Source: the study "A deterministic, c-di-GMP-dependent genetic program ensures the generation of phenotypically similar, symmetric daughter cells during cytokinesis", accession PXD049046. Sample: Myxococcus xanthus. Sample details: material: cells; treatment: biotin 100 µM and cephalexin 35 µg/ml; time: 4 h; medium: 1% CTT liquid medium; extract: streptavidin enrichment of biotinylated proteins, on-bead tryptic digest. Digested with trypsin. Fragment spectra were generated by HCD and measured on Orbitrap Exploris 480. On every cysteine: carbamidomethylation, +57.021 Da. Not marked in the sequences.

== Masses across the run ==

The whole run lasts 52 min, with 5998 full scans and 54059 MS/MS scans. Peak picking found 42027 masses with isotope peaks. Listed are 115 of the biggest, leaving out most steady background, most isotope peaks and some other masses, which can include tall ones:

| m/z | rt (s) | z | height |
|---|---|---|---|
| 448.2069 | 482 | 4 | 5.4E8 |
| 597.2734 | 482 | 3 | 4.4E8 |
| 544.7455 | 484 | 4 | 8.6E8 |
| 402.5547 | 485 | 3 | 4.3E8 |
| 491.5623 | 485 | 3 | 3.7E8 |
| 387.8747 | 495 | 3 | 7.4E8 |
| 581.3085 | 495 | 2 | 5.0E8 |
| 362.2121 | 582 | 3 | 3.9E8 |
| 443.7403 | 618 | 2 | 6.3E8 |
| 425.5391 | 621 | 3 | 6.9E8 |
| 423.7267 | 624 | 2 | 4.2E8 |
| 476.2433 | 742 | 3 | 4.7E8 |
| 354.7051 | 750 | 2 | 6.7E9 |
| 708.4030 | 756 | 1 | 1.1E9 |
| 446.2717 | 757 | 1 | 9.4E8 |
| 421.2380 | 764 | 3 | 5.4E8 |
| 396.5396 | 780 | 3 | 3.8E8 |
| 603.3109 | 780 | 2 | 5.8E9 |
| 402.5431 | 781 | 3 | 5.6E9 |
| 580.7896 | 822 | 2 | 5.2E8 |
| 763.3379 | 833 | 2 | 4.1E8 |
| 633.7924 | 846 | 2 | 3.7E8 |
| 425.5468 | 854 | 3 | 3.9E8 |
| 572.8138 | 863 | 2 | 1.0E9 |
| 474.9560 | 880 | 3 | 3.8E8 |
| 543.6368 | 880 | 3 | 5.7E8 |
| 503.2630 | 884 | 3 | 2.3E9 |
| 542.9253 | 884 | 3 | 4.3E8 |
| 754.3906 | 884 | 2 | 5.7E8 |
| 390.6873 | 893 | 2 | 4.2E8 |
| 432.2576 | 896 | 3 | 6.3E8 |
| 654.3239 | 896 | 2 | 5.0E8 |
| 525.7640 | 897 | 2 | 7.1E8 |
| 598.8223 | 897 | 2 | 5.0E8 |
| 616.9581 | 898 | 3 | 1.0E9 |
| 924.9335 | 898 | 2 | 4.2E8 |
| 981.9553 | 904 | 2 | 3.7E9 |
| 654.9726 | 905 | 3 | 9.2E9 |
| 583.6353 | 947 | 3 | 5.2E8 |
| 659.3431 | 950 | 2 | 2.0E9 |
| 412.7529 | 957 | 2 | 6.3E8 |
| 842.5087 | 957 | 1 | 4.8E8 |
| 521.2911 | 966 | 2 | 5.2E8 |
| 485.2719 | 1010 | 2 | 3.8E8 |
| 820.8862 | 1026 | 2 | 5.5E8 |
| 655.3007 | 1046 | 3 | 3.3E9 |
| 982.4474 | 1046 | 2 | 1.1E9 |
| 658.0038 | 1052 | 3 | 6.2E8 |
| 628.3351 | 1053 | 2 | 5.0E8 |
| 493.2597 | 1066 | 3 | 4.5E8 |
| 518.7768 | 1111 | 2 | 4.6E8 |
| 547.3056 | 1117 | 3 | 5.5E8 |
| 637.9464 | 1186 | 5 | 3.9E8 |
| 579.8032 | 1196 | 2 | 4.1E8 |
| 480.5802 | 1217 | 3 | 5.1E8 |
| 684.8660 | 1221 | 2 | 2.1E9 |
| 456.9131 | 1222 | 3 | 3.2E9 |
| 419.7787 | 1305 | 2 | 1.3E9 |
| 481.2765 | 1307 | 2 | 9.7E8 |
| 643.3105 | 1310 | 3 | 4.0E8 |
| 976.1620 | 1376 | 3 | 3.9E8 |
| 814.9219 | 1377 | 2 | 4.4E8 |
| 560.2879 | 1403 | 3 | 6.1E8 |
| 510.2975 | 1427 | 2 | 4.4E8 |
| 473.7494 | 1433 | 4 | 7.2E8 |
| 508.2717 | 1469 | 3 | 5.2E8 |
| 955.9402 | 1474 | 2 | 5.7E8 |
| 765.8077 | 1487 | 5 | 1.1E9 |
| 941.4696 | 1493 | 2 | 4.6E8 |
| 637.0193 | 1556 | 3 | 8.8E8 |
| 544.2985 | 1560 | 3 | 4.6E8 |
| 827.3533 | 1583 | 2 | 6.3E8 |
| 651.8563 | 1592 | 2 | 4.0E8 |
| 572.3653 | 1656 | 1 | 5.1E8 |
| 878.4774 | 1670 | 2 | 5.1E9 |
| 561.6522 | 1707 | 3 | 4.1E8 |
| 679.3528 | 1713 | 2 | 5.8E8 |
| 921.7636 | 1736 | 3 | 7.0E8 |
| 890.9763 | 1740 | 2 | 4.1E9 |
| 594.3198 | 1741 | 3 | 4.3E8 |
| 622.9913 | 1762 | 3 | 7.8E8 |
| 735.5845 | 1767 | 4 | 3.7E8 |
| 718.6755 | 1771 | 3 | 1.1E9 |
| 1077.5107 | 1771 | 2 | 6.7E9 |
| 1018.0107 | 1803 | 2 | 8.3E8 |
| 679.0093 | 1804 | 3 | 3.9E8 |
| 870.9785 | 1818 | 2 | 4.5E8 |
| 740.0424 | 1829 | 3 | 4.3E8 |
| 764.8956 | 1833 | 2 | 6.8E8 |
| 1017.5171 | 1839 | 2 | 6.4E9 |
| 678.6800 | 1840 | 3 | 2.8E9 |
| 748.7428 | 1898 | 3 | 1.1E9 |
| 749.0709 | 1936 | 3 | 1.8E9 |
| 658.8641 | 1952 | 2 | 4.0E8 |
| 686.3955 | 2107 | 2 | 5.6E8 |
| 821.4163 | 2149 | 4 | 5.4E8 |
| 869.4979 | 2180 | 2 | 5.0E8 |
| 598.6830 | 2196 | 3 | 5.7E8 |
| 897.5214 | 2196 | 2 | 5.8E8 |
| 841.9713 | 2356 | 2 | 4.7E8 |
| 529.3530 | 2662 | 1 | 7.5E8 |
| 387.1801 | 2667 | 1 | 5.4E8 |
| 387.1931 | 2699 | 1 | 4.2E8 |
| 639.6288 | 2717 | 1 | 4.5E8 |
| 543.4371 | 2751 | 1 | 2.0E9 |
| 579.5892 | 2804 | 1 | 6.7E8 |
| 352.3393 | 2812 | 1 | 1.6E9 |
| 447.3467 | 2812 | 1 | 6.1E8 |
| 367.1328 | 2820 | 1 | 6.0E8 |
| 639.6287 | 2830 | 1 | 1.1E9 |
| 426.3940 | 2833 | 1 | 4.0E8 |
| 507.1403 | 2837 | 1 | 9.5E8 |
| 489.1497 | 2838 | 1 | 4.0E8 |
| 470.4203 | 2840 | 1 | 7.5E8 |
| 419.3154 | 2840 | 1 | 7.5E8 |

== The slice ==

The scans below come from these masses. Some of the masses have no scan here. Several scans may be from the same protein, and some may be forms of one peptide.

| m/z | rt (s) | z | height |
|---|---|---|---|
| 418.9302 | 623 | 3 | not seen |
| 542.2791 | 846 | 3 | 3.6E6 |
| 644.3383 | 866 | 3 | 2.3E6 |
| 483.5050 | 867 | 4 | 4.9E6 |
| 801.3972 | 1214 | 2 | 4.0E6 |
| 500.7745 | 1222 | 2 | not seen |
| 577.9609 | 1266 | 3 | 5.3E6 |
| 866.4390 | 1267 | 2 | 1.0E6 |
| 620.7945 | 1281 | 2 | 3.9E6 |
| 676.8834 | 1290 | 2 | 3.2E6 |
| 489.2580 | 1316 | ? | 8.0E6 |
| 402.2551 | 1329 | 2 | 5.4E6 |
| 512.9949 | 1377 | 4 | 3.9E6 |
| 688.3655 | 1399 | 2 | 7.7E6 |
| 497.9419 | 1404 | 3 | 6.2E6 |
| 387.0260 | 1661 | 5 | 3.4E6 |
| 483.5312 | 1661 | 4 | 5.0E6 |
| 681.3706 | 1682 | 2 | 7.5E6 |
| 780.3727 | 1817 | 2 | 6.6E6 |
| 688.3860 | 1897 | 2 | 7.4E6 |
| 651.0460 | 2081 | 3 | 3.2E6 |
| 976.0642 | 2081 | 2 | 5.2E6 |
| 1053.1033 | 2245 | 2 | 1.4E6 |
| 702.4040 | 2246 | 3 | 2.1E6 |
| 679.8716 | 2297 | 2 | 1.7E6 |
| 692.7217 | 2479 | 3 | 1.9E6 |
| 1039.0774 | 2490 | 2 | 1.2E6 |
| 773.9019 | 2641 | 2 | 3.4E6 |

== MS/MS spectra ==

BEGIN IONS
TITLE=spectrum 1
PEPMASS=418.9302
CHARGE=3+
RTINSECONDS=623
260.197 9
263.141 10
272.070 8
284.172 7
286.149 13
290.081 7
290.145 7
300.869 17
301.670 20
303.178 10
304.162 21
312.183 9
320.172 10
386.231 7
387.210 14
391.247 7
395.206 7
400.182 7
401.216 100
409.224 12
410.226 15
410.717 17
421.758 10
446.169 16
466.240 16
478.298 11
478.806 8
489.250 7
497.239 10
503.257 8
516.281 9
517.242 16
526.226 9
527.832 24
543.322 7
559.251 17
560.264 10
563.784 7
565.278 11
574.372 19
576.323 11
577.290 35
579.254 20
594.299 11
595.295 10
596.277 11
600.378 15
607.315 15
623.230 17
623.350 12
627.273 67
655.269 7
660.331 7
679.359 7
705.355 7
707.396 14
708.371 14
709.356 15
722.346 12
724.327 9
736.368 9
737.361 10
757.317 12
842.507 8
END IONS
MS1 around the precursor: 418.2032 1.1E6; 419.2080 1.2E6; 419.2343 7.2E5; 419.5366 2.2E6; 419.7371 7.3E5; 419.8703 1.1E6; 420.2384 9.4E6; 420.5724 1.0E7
Fragment annotation: y5 600.378, y7 842.507, y7++ 421.758, y8++ 478.298, y9++ 527.832
Proposed sequence: TVVLNKPVEKK (uncertain)
Protein: Glycine--tRNA ligase alpha subunit (glyQ, Q1D7S0), if the peptide is right

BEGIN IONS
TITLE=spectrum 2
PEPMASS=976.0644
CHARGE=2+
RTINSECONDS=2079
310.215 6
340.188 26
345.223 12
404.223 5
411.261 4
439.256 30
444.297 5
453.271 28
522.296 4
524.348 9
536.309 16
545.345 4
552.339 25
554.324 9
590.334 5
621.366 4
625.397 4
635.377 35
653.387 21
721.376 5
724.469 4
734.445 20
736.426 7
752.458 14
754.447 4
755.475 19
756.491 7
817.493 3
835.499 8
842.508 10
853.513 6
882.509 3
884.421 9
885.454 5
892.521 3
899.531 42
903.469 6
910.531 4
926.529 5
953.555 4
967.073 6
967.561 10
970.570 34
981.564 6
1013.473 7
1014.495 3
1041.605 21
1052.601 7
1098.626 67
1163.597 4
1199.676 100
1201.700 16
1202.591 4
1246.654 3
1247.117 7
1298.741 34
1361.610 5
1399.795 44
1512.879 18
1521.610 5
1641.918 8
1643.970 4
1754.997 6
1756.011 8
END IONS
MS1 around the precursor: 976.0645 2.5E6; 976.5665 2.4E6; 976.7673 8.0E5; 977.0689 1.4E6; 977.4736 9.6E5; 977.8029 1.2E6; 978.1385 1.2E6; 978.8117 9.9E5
Fragment annotation: y3 345.223, y4 444.297, y5 545.345, y7 755.475, y8 842.508, y9 899.531, y10 970.570, y11 1041.605, y12 1098.626, y13 1199.676, y14 1298.741, y15 1399.795, y16 1512.879, y17 1641.918, y18 1754.997, y19++ 926.529, b3 310.215, b4 439.256, b5 552.339, b6 653.387, b7 752.458, b8 853.513, b9 910.531, b10 981.564, b11 1052.601, y9-NH3 882.509, y10-NH3 953.555, b6-H2O 635.377, b7-H2O 734.445, b8-H2O 835.499, b9-H2O 892.521, a4 411.261, a5 524.348, a6 625.397, p-H2O++ 967.073, p-NH3++ 967.561, internal-PLE 340.188, internal-PLEL 453.271, y18 13C 1756.011
Proposed sequence: VPLELTVTGAAGSPLTVLGR (secure)
Protein: Peptidase, U32 family (MXAN_5839, Q1D047)

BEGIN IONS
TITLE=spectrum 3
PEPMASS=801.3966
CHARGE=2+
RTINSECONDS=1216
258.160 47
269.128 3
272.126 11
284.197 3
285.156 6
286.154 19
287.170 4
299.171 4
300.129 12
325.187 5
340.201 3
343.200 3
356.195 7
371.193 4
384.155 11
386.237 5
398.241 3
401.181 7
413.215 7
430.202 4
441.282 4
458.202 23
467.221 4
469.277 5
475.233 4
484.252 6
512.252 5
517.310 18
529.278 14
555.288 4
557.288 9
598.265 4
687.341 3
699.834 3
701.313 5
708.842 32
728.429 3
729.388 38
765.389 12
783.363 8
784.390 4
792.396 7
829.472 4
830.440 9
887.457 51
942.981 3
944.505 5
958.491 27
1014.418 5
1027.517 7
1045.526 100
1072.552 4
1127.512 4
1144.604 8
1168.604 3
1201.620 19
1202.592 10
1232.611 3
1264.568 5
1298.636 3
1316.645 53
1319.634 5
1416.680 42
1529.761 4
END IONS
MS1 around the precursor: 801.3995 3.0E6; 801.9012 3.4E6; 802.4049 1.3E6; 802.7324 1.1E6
Fragment annotation: y5 517.310, y7 729.388, y8 830.440, y9 887.457, y10 958.491, y11 1045.526, y12 1144.604, y13 1201.620, y14 1316.645, b2 286.154, b3 401.181, b4 458.202, y11-H2O 1027.517, y14-H2O 1298.636, a2 258.160, p-H2O++ 792.396, internal-VDG 272.126, internal-TGAL 343.200, internal-VDGV 371.193
Proposed sequence: WVDGVSAGTPDTGALR (secure)
Protein: Peptidase, U32 family (MXAN_5839, Q1D047)

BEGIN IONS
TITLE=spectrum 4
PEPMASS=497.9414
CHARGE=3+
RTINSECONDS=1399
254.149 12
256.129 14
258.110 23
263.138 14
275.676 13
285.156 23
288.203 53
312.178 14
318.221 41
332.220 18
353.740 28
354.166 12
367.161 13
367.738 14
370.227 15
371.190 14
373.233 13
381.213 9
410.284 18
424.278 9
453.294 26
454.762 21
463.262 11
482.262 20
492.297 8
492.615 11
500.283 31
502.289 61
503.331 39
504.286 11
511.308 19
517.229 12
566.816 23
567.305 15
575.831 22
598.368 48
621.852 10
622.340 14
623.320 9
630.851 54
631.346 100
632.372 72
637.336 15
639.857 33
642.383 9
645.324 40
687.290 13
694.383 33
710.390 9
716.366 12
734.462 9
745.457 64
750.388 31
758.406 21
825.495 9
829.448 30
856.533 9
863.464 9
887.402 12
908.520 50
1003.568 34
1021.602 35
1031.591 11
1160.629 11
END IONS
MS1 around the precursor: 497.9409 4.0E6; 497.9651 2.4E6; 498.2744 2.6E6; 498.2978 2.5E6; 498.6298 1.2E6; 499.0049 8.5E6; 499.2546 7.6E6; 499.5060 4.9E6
Fragment annotation: y4 503.331, y5 632.372, y6 745.457, y6++ 373.233, y7 908.520, y7++ 454.762, y8 1021.602, y8++ 511.308, y9++ 575.831, y10++ 639.857, y9-H2O++ 566.816, y10-H2O++ 630.851, y10-NH3++ 631.346, internal-QEL 371.190
Proposed sequence: NVQELYLESLRK (secure)
Protein: Glycine--tRNA ligase alpha subunit (glyQ, Q1D7S0)
Probable co-eluting peptide: ARPKPLALYTFSK, 3+, precursor 497.96. Ions: y3 381.213, b4 453.294, y4 482.262, y5 645.324, y6 758.406, y7 829.448

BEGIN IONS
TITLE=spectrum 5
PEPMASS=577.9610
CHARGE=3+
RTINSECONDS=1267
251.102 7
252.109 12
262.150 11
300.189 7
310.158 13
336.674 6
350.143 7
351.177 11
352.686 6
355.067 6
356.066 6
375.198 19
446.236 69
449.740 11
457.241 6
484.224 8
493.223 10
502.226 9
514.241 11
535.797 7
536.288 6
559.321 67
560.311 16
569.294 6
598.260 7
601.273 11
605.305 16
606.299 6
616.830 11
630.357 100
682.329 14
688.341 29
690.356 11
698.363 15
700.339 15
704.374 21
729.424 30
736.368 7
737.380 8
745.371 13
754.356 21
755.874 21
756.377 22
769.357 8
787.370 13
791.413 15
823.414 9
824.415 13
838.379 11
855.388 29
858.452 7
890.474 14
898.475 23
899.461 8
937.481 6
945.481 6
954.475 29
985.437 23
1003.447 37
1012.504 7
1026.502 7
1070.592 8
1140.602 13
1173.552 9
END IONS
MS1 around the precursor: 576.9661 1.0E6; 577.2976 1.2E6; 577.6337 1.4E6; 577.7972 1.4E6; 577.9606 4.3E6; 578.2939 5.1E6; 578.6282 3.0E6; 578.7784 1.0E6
Fragment annotation: y3 375.198, y4 446.236, y5 559.321, y6 630.357, y7 729.424, b3 252.109, b4 351.177, b5 514.241, b6 601.273, b7 700.339, b8 787.370, b10 1003.447, b10++ 502.226, b12 1173.552, b7-H2O 682.329, b8-H2O 769.357, b10-H2O 985.437, b10-H2O++ 493.223, internal-YS 251.102
Proposed sequence: GGHVYSVSSEVALAEAR (secure)
Protein: Peptidase, U32 family (MXAN_5839, Q1D047)

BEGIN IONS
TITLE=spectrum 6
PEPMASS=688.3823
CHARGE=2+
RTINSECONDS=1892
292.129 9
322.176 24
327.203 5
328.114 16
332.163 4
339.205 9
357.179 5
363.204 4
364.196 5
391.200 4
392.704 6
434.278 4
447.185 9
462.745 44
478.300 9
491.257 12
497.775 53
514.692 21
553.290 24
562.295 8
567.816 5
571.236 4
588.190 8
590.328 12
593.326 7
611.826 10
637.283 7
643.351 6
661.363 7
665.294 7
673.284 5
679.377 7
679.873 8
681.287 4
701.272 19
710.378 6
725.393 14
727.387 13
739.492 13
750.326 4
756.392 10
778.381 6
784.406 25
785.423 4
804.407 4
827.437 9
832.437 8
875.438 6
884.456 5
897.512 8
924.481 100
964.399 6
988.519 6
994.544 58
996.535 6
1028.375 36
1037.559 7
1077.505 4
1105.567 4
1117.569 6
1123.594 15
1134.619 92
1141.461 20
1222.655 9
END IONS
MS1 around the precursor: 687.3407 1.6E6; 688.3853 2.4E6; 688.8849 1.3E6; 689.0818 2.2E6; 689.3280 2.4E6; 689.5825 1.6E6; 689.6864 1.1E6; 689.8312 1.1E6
Fragment annotation: y4 478.300, y5 593.326, y6 756.392, y7 827.437, y8 924.481, y8++ 462.745, y9 1037.559, y10 1134.619, y10++ 567.816, b3 339.205, b3-NH3 322.176, b4-H2O 434.278, p-H2O++ 679.377, p-NH3++ 679.873, internal-PAY 332.163, internal-PAYD 447.185, internal-PAYDFA 665.294
Proposed sequence: QLPLPAYDFALK (secure)
Protein: Glycine--tRNA ligase alpha subunit (glyQ, Q1D7S0)
Probable co-eluting peptide: M[+15.9949]MGHDLPDDLYGAVVEPLGHVSAASR, 4+, precursor 689.08. Ions: y5 491.257, b5 588.190, y6 590.328, b6 701.272, y7 727.387, y8 784.406, y10 994.544, b9 1028.375, b10 1141.461, y12 1222.655

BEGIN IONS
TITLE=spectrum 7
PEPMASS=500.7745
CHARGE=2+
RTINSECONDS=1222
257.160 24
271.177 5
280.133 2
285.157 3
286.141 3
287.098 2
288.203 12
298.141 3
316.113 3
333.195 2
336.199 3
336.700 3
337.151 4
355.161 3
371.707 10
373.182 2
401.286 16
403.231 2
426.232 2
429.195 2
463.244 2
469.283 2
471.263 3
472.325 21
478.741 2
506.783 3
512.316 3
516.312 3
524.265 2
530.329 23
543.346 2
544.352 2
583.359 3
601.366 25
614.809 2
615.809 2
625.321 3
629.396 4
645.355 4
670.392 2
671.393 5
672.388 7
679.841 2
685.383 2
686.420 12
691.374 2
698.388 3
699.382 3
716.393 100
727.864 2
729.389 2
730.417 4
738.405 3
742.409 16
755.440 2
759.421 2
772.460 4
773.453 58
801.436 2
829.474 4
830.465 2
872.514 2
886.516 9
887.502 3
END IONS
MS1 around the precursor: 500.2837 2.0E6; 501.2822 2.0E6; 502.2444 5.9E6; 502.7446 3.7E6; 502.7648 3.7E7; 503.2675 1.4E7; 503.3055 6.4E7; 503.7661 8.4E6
Fragment annotation: y2 288.203, y3 401.286, y4 472.325, y5 601.366, y6 716.393, y7 829.474, b4 285.157, y2-NH3 271.177, y5-H2O 583.359, y6-H2O 698.388, a4 257.160, internal-GLD 286.141, internal-DEA 316.113, internal-LDEA 429.195
Proposed sequence: GGGLDEALLR (uncertain); else GGGIDEALLR (uncertain)
Mass alone cannot separate the I and L versions.
Protein: Peptidase, U32 family (MXAN_5839, Q1D047)

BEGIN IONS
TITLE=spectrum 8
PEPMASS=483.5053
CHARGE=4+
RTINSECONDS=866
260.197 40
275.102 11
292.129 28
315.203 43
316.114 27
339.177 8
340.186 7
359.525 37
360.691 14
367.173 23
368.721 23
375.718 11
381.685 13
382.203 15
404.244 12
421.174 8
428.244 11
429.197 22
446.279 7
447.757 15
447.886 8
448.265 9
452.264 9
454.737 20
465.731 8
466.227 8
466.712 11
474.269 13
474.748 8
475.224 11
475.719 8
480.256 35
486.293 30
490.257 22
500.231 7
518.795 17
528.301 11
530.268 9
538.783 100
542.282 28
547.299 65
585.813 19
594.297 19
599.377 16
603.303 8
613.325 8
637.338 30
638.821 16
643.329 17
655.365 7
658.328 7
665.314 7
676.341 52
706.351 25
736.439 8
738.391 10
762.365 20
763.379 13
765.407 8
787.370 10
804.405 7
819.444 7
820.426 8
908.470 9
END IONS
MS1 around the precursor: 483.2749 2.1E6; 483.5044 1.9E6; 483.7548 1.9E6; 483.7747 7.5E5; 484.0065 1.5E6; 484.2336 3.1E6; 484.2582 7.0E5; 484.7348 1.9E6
Fragment annotation: y3 315.203, y9 908.470, y9++ 454.737, y10++ 490.257, y11++ 538.783, y11+++ 359.525, y12++ 603.303, y13++ 638.821, b5 542.282, b6 655.365, y11-NH3++ 530.268, y12-H2O++ 594.297, internal-DEA 316.114, internal-IDEA 429.197
Proposed sequence: IIDEAIAEPAGGAHRDPAK (probable)
Protein: Acetyl-coenzyme A carboxylase carboxyl transferase subunit alpha (accA, Q1D555)
Probable co-eluting peptide: ASAHIPELK, 2+, precursor 483.27. Ions: y2 260.197, b4 367.173, b5 480.256, y4 486.293, y5 599.377, b7 706.351, y6 736.439

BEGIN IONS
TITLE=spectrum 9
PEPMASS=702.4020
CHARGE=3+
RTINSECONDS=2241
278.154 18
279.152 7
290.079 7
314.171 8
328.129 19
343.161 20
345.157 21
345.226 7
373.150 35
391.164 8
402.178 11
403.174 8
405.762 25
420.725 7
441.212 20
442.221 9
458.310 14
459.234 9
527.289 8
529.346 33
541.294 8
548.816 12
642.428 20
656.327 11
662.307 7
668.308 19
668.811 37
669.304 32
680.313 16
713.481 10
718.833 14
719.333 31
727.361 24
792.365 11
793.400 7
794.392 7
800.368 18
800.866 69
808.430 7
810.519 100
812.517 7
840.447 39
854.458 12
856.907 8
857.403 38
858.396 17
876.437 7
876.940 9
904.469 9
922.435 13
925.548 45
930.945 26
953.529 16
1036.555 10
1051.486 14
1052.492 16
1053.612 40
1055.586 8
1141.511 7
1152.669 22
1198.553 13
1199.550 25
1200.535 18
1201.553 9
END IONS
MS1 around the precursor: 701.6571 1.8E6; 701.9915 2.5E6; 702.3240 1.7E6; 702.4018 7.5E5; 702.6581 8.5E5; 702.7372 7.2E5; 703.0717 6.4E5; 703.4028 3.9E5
Fragment annotation: y3 345.226, y4 458.310, y5 529.346, y6 642.428, y8 810.519, y8++ 405.762, y9 925.548, y10 1053.612, y11 1152.669, b3 314.171, b6 541.294, b7 656.327, b8 727.361, b9 840.447, b10 953.529, internal-VQD 343.161
Proposed sequence: IAEAGVDALIVQDPAIALVAR (secure)
Protein: Peptidase, U32 family (MXAN_5839, Q1D047)
Probable co-eluting peptide: ENFLYTHFEEICEIMK, 3+, precursor 701.66. Ions: y2 278.154, b3 391.164, y5 680.313, y6 793.400, y7 922.435, y8 1051.486, y9 1198.553

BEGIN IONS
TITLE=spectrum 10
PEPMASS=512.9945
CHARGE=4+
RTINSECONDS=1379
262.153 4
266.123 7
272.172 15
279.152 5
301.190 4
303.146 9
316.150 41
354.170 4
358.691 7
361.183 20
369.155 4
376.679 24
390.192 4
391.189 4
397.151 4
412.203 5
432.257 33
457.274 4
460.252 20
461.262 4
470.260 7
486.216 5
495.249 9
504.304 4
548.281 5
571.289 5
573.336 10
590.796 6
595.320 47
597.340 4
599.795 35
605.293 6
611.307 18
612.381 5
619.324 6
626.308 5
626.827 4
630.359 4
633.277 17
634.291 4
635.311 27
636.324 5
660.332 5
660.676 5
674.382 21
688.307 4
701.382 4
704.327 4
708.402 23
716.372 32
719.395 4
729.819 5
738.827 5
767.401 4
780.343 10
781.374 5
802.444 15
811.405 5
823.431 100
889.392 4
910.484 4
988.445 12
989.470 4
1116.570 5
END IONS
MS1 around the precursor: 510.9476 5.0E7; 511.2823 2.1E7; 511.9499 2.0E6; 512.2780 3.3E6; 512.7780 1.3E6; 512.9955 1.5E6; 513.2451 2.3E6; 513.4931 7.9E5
Fragment annotation: y3 361.183, y4 460.252, y5 573.336, y6 674.382, y7 802.444, y8++ 470.260, y10++ 571.289, y11++ 599.795, y12++ 635.311, b5 486.216, b6 633.277, b7 780.343, b13++ 688.307, b14++ 738.827, y11-H2O++ 590.796, y12-H2O++ 626.308, b14-H2O++ 729.819, internal-GSDH 397.151
Proposed sequence: GFSHGFFAGSDHQTLVEGR (secure)
Protein: Peptidase, U32 family (MXAN_5839, Q1D047)
Probable co-eluting peptide: SIDLYGLSR, 2+, precursor 512.28. Ions: y2 262.153, b3 316.150, y4 432.257, y5 595.320, y6 708.402, y7 823.431

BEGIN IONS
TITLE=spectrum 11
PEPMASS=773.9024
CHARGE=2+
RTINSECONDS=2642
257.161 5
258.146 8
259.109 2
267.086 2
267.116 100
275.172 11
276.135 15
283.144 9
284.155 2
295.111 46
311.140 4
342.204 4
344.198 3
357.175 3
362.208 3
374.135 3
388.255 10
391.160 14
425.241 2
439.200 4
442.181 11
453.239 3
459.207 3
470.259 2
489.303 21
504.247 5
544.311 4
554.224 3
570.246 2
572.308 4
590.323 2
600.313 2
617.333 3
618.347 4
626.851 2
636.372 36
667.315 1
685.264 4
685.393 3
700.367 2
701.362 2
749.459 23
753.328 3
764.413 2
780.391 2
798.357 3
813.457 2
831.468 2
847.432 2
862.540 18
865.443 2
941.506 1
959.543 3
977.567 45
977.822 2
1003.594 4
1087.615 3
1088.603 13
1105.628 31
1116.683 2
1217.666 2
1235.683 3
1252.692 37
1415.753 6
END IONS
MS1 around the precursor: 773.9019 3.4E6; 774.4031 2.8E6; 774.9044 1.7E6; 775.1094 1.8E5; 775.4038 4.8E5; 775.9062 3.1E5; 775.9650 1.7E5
Fragment annotation: y2 275.172, y3 388.255, y4 489.303, y5 636.372, y6 749.459, y7 862.540, y8 977.567, y9 1105.628, y10 1252.692, y10++ 626.851, y11 1415.753, b2 295.111, b3 442.181, b4 570.246, b5 685.264, b6 798.357, y2-H2O 257.161, y2-NH3 258.146, y9-H2O 1087.615, y9-NH3 1088.603, y9-H2O++ 544.311, y10-NH3 1235.683, a2 267.116, internal-FQ 276.135, internal-YF-CO 283.144, internal-YF 311.140, internal-DLI 342.204, internal-IFT-H2O 344.198, internal-QDL 357.175, internal-IFT 362.208, internal-FQD 391.160, internal-YFQ 439.200, internal-QDLI 470.259, internal-FQDL 504.247, internal-YFQD 554.224
Proposed sequence: MYFQDLIFTLQK (secure)
Protein: Glycine--tRNA ligase alpha subunit (glyQ, Q1D7S0)

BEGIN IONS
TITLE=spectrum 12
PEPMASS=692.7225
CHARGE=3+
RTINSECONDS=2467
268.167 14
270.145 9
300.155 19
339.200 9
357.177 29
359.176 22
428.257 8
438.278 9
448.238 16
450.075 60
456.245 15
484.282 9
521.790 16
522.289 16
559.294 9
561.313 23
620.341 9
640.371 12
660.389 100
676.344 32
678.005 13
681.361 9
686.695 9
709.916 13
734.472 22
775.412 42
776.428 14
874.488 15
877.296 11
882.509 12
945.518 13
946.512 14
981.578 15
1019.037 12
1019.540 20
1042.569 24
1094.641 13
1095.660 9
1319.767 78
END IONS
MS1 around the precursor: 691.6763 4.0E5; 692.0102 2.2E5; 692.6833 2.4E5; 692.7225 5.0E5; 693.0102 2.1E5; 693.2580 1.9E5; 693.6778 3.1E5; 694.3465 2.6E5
Fragment annotation: y4 484.282, y6 640.371, y8 882.509, y9 981.578, y10 1094.641, y12 1319.767, y12++ 660.389, y13++ 709.916, b3 300.155, b4 357.177, b5 456.245, internal-AVP 268.167, internal-PQL 339.200, internal-AGVM 359.176
Proposed sequence: DLAGVMAVPQLVEIGVHSLK (secure)
Protein: Peptidase, U32 family (MXAN_5839, Q1D047)

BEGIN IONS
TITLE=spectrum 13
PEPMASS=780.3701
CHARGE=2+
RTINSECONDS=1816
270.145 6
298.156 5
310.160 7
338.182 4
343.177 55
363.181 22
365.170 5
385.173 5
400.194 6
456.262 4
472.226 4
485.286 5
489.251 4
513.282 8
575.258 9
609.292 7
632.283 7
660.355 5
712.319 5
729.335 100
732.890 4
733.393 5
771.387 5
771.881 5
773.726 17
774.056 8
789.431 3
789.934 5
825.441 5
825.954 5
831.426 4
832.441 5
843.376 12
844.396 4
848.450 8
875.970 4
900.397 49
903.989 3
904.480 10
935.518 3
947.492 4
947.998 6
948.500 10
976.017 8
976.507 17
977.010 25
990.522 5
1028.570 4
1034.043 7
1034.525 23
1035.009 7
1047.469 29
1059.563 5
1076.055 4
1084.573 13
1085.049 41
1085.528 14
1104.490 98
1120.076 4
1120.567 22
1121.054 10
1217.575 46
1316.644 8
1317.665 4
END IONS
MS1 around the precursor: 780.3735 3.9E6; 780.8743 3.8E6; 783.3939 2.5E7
Fragment annotation: y3 363.181, y5 575.258, y6 632.283, y7 729.335, y7++ 365.170, y8 843.376, y9 900.397, y10 1047.469, y11 1104.490, y12 1217.575, y12++ 609.292, y13 1316.644, b3 343.177, b4 456.262, b5 513.282, b6 660.355, a5 485.286
Proposed sequence: GWVLGFGNPGPDMGR (probable)
Protein: Peptidase, U32 family (MXAN_5839, Q1D047)

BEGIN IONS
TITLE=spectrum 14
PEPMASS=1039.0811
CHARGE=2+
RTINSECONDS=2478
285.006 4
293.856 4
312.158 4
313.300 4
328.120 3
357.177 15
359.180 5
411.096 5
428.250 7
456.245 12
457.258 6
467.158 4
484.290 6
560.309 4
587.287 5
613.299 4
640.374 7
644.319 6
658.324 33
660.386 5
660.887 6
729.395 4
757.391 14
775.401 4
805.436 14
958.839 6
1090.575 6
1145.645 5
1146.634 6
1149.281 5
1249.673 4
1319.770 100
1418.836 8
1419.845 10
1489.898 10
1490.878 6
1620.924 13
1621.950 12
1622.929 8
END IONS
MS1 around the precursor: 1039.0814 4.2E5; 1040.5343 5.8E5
Fragment annotation: y4 484.290, y6 640.374, y12 1319.770, y12++ 660.386, y13 1418.836, y15 1620.924, b4 357.177, b5 456.245, b6 587.287, b7 658.324, b8 757.391, a5 428.250, a8 729.395, y12++ 13C 660.887, y13 13C 1419.845
Proposed sequence: DLAGVMAVPQLVEIGVHSLK as its M+1 isotope (probable)
Protein: Peptidase, U32 family (MXAN_5839, Q1D047)

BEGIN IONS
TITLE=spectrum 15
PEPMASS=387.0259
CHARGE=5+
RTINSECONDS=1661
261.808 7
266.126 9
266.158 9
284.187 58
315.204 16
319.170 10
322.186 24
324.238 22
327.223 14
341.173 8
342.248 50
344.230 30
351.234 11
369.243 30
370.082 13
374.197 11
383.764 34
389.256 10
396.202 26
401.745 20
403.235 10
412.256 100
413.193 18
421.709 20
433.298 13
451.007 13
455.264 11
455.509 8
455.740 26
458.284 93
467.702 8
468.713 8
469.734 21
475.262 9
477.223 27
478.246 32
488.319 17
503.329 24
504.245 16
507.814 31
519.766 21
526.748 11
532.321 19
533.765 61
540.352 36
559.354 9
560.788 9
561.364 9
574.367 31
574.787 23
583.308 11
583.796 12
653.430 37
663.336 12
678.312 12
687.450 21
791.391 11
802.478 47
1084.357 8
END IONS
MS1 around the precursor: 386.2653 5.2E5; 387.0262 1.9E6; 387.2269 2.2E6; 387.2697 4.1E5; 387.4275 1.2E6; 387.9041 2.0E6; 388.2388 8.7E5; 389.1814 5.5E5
Fragment annotation: y3 315.204, y4 412.256, y5 540.352, y6 653.430, y6++ 327.223, y7++ 383.764, y8++ 433.298, b5 663.336, b6 791.391, b6++ 396.202, b7++ 469.734, b8++ 533.765, b9++ 583.308, b9-NH3++ 574.787, internal-FQH 413.193
Proposed sequence: LFQHHQFQVILKPAPK (secure)
Protein: Glycine--tRNA ligase alpha subunit (glyQ, Q1D7S0)

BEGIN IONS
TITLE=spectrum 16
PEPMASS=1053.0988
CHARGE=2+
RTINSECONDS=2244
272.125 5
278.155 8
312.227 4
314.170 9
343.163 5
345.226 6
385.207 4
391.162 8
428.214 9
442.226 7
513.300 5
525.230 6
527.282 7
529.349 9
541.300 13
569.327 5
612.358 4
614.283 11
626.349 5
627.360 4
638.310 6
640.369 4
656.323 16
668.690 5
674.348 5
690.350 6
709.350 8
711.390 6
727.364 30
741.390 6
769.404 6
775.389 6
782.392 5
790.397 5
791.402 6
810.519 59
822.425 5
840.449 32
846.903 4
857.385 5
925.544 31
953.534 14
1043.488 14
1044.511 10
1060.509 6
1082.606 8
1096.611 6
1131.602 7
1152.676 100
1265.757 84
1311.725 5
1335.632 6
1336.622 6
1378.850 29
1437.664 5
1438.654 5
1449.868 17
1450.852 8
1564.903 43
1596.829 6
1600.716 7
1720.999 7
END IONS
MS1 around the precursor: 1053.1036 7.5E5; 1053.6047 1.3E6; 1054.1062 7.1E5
The same neutral mass as scan 9, in a different charge state and at about the same time. Shared peaks include scan 9's b8, b9, b10, y3, y5, y8, y9 and y11.
Fragment annotation: y3 345.226, y5 529.349, y8 810.519, y9 925.544, y11 1152.676, y12 1265.757, y13 1378.850, y14 1449.868, y15 1564.903, y17 1720.999, b3 314.170, b4 385.207, b5 442.226, b6 541.300, b7 656.323, b8 727.364, b9 840.449, b10 953.534, b7-H2O 638.310, b8-H2O 709.350, b9-H2O 822.425, a6 513.300, internal-AEA 272.125, internal-VQD 343.163
Proposed sequence: IAEAGVDALIVQDPAIALVAR (secure)
Protein: Peptidase, U32 family (MXAN_5839, Q1D047)

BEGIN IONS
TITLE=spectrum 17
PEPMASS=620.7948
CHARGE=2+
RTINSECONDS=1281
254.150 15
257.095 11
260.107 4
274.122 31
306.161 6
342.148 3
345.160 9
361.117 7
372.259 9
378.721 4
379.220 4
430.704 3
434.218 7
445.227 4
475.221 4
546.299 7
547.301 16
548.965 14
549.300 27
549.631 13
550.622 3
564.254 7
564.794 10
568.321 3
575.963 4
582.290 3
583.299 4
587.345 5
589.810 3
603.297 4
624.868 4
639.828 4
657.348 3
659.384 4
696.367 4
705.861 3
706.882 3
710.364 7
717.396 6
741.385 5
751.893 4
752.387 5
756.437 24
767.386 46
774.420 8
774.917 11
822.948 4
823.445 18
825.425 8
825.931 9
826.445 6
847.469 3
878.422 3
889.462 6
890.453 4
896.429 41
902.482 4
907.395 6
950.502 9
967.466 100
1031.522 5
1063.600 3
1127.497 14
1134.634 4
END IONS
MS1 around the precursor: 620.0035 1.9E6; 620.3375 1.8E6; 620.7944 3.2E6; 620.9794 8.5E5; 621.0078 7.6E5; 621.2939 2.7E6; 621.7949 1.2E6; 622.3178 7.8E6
Fragment annotation: y2 306.161, y3 434.218, y4 547.301, y5 710.364, y6 767.386, y7 896.429, y8 967.466, y9 1127.497, y9++ 564.254, b2 274.122, b3 345.160, y7-H2O 878.422, internal-QM 260.107, internal-CAE 361.117
Proposed sequence: LCAEGYLQMR (secure)
Protein: Glycine--tRNA ligase alpha subunit (glyQ, Q1D7S0)

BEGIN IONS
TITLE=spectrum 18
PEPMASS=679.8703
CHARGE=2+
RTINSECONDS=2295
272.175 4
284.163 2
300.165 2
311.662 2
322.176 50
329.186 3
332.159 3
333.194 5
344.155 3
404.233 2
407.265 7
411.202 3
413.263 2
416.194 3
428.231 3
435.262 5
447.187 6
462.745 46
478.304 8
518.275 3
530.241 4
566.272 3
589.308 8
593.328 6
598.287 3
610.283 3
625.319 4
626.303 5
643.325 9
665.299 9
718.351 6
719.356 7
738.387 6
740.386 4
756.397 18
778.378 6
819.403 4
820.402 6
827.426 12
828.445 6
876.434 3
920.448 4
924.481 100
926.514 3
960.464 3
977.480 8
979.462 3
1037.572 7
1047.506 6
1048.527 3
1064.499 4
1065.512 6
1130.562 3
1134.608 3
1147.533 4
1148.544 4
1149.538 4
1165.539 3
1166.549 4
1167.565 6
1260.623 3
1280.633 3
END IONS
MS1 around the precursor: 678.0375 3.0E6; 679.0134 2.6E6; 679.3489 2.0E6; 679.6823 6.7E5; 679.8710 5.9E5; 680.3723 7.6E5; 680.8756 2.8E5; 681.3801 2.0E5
Against scan 6, this peptide measures about 17.02 Da lighter. The peaks in common include scan 6's y4, y5, y6, y7, y8, y8++, y9 and y10. Shifted by that mass: that scan's b3 to 322.176.
Fragment annotation: y4 478.304, y5 593.328, y6 756.397, y7 827.426, y8 924.481, y8++ 462.745, y9 1037.572, y10 1134.608, b3 322.176, b4 435.262, y6-H2O 738.387, a4 407.265, internal-PAY 332.159, internal-PAYD 447.187
Proposed sequence: [-17.0265]-QLPLPAYDFALK (secure)
Protein: Glycine--tRNA ligase alpha subunit (glyQ, Q1D7S0)
Probable co-eluting peptide: INTQWLLTSGTTEANAWK, 3+, precursor 678.68. Ions: y2 333.194, y4 518.275, y5 589.308, b5 643.325, y6 718.351, y7 819.403, y8 920.448, y10 1064.499

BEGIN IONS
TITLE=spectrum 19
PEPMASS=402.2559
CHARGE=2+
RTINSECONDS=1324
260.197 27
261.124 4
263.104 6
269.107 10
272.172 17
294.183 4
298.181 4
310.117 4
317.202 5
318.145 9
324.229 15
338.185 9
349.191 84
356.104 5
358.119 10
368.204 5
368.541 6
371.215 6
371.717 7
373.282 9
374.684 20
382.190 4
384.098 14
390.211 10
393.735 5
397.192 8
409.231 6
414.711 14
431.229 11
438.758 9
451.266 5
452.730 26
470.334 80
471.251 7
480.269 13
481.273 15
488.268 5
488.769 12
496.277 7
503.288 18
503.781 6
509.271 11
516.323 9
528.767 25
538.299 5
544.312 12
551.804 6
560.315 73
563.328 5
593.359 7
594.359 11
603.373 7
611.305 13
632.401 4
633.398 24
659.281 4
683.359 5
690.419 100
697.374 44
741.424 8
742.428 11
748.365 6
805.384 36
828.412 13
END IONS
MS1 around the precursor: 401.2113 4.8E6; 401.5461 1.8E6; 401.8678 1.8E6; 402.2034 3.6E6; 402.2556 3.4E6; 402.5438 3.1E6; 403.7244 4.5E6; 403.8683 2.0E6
Fragment annotation: y2 260.197, y3 373.282, y4 470.334, y5 633.398, y5++ 317.202, y6 690.419, b4 431.229, b5 544.312, a5 516.323, internal-GYP 318.145, internal-PLL 324.229
Proposed sequence: LGYPLLK (secure)
Protein: Glycine--tRNA ligase alpha subunit (glyQ, Q1D7S0)
Probable co-eluting peptide: STLVGHDTFTK, 3+, precursor 402.54. Ions: y4 496.277, y5 611.305, y6 748.365, y7 805.384

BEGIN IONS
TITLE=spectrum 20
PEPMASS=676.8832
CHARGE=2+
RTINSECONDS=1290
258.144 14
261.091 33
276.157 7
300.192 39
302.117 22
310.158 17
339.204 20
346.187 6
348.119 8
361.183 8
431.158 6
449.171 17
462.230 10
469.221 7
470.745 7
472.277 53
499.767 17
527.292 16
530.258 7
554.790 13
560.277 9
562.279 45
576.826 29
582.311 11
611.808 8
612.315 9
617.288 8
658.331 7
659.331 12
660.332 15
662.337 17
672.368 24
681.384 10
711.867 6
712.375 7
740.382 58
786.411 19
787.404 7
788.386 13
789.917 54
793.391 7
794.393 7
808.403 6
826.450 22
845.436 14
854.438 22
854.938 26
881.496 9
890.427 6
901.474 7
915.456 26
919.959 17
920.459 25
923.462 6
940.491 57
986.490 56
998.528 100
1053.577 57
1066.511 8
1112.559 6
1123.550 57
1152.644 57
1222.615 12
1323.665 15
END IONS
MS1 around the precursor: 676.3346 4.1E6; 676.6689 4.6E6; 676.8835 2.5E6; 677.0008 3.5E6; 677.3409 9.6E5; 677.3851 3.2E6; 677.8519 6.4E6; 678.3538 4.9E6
Fragment annotation: y2 276.157, y4 472.277, y5 826.450, y6 940.491, y6++ 470.745, y7 1053.577, y7++ 527.292, y8 1152.644, y8++ 576.826, b3 300.192, b6 881.496, y2-H2O 258.144, y6-NH3 923.462, internal-LNK[+226.0776] 582.311
Proposed sequence: TVVLNK[+226.0776]PVEK (probable)
Protein: Glycine--tRNA ligase alpha subunit (glyQ, Q1D7S0)

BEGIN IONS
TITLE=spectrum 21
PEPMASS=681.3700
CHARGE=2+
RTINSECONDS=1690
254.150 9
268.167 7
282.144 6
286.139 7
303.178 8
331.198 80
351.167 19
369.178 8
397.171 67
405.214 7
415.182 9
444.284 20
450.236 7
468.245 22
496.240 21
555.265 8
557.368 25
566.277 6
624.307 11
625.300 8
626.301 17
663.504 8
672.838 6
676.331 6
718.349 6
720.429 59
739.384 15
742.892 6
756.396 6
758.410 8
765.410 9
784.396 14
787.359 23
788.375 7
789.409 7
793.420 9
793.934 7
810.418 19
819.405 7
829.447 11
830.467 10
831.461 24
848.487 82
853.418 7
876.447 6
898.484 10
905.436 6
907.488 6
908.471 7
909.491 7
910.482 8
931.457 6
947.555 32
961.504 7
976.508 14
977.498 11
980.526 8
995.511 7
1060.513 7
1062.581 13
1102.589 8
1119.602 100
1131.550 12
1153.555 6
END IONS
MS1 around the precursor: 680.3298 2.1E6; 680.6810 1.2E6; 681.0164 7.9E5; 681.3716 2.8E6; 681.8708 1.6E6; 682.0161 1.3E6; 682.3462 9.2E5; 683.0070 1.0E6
Fragment annotation: y3 331.198, y4 444.284, y5 557.368, y6 720.429, y7 848.487, y8 947.555, y9 1062.581, y10 1119.602, b4 415.182, y7-NH3 831.461, b3-H2O 282.144, b4-H2O 397.171, b5-H2O 496.240, b7-H2O 787.359, internal-LGD 286.139, internal-QYL 405.214
Proposed sequence: ELGDVQYLLSPK (secure)
Protein: Peptidase, U32 family (MXAN_5839, Q1D047)
Probable co-eluting peptide: GRGDEVLGFEAVALAHDGAR, 3+, precursor 680.68. Ions: y3 303.178, y5 555.265, y6 626.301, y7 739.384, b8 784.396, y8 810.418, y9 909.491, b9 931.457, y10 980.526, b11 1131.550

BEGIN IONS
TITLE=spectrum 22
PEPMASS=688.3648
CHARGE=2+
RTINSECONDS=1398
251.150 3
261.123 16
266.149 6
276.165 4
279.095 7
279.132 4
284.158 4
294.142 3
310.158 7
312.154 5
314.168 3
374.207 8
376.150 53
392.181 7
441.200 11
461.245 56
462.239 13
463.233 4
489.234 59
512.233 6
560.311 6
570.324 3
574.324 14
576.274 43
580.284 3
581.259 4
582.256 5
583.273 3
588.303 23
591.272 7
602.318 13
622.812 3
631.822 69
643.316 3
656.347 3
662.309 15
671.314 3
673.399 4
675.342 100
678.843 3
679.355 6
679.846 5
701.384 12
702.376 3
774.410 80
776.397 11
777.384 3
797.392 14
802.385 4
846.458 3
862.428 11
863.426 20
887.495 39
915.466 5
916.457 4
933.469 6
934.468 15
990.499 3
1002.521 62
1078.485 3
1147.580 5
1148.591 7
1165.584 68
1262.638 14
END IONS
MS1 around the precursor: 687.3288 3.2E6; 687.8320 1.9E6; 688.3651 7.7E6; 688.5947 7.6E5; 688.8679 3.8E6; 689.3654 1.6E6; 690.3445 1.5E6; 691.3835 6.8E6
Fragment annotation: y2 276.165, y4 461.245, y5 576.274, y6 675.342, y7 774.410, y8 887.495, y9 1002.521, y10 1165.584, y11 1262.638, y11++ 631.822, b3 374.207, b4 489.234, b5 602.318, b6 701.384, y10-H2O 1147.580, y11-H2O++ 622.812, a5 574.324, p-H2O++ 679.355, p-NH3++ 679.846, internal-PY 261.123, internal-YD 279.095, internal-VVD 314.168, internal-PYD 376.150, internal-YDL 392.181, internal-PYDLV 588.303, y10-H2O 13C 1148.591
Proposed sequence: LPYDLVVDGQTR (secure)
Protein: Peptidase, U32 family (MXAN_5839, Q1D047)

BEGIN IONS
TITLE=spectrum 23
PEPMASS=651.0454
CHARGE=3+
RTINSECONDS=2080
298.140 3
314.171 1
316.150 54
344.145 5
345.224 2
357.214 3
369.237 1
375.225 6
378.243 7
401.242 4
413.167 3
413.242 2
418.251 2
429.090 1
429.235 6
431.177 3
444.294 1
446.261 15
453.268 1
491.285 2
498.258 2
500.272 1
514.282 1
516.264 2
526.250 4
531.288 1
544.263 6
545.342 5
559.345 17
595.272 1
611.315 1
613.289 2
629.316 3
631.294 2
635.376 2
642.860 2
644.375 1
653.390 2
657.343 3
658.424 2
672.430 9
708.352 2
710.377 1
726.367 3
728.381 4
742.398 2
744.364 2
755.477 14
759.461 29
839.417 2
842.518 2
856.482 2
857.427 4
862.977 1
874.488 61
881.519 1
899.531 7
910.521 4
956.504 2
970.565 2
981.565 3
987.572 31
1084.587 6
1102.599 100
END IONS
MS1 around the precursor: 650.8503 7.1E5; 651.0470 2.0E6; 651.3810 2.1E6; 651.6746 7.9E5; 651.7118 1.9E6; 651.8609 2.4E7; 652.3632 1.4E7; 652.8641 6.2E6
Same neutral mass as scan 2, at another charge and at about the same time. Recurring here: scan 2's b10, y3, y4, y5, y7, y8, y9 and y10.
Fragment annotation: y3 345.224, y4 444.294, y5 545.342, y6 658.424, y7 755.477, y7++ 378.243, y8 842.518, y9 899.531, y10 970.565, b6 653.390, b9 910.521, b10 981.565, y7-H2O++ 369.237, y8-NH3++ 413.242, y9-H2O 881.519, b6-H2O 635.376
Proposed sequence: VPLELTVTGAAGSPLTVLGR (probable)
Protein: Peptidase, U32 family (MXAN_5839, Q1D047)
Probable co-eluting peptide: SLDLDSIIAEVK, 2+, precursor 651.86. Ions: b3 316.150, y3 375.225, b4 429.235, y4 446.261, b5 544.263, y5 559.345, b6 631.294, y6 672.430, y7 759.461, y8 874.488, y9 987.572, y10 1102.599

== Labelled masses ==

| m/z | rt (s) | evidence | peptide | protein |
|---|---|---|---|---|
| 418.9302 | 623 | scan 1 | TVVLNKPVEKK (uncertain) | glyQ, if the peptide is right |
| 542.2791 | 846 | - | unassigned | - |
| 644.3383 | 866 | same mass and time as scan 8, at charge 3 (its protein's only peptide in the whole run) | IIDEAIAEPAGGAHRDPAK | accA (rests on one peptide) |
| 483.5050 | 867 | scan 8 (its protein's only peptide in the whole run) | IIDEAIAEPAGGAHRDPAK | accA (rests on one peptide) |
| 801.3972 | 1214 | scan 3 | WVDGVSAGTPDTGALR | Peptidase, U32 family (Q1D047) |
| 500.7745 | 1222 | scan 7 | GGGLDEALLR (I or L uncertain) | Peptidase, U32 family (Q1D047) |
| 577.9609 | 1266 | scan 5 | GGHVYSVSSEVALAEAR | Peptidase, U32 family (Q1D047) |
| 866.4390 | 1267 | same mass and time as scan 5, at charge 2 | GGHVYSVSSEVALAEAR | Peptidase, U32 family (Q1D047) |
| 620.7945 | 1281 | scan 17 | LCAEGYLQMR | glyQ |
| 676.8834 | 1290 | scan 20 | TVVLNK[+226.0776]PVEK | glyQ |
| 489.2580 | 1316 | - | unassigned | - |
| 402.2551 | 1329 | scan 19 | LGYPLLK | glyQ |
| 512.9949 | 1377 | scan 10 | GFSHGFFAGSDHQTLVEGR | Peptidase, U32 family (Q1D047) |
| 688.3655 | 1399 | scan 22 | LPYDLVVDGQTR | Peptidase, U32 family (Q1D047) |
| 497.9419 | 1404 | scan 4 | NVQELYLESLRK | glyQ |
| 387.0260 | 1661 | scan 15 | LFQHHQFQVILKPAPK | glyQ |
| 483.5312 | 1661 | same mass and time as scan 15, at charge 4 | LFQHHQFQVILKPAPK | glyQ |
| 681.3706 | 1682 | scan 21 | ELGDVQYLLSPK | Peptidase, U32 family (Q1D047) |
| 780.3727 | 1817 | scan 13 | GWVLGFGNPGPDMGR | Peptidase, U32 family (Q1D047) |
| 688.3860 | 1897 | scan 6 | QLPLPAYDFALK | glyQ |
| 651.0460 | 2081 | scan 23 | VPLELTVTGAAGSPLTVLGR | Peptidase, U32 family (Q1D047) |
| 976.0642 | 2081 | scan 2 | VPLELTVTGAAGSPLTVLGR | Peptidase, U32 family (Q1D047) |
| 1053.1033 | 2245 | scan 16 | IAEAGVDALIVQDPAIALVAR | Peptidase, U32 family (Q1D047) |
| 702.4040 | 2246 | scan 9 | IAEAGVDALIVQDPAIALVAR | Peptidase, U32 family (Q1D047) |
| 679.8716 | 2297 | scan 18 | [-17.0265]-QLPLPAYDFALK | glyQ |
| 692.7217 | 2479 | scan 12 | DLAGVMAVPQLVEIGVHSLK | Peptidase, U32 family (Q1D047) |
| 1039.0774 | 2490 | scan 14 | DLAGVMAVPQLVEIGVHSLK as its M+1 isotope | Peptidase, U32 family (Q1D047) |
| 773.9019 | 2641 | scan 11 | MYFQDLIFTLQK | glyQ |

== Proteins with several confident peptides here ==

- Scans 2, 3, 5, 7, 9, 10, 12, 13, 14, 16, 21, 22 and 23: 10 peptides of Peptidase, U32 family (MXAN_5839, Q1D047). These scans cover residues 88-108, 201-244, 265-280, 293-311, 410-424, 456-475 and 478-504 of its 878 residues.
- Scans 4, 6, 11, 15, 17, 18, 19 and 20: 7 peptides of Glycine--tRNA ligase alpha subunit (glyQ, Q1D7S0). These scans cover residues 1-12, 71-98, 227-238, 270-279, 282-288 and 311-320 of its 330 residues. Scan 1 may belong here too.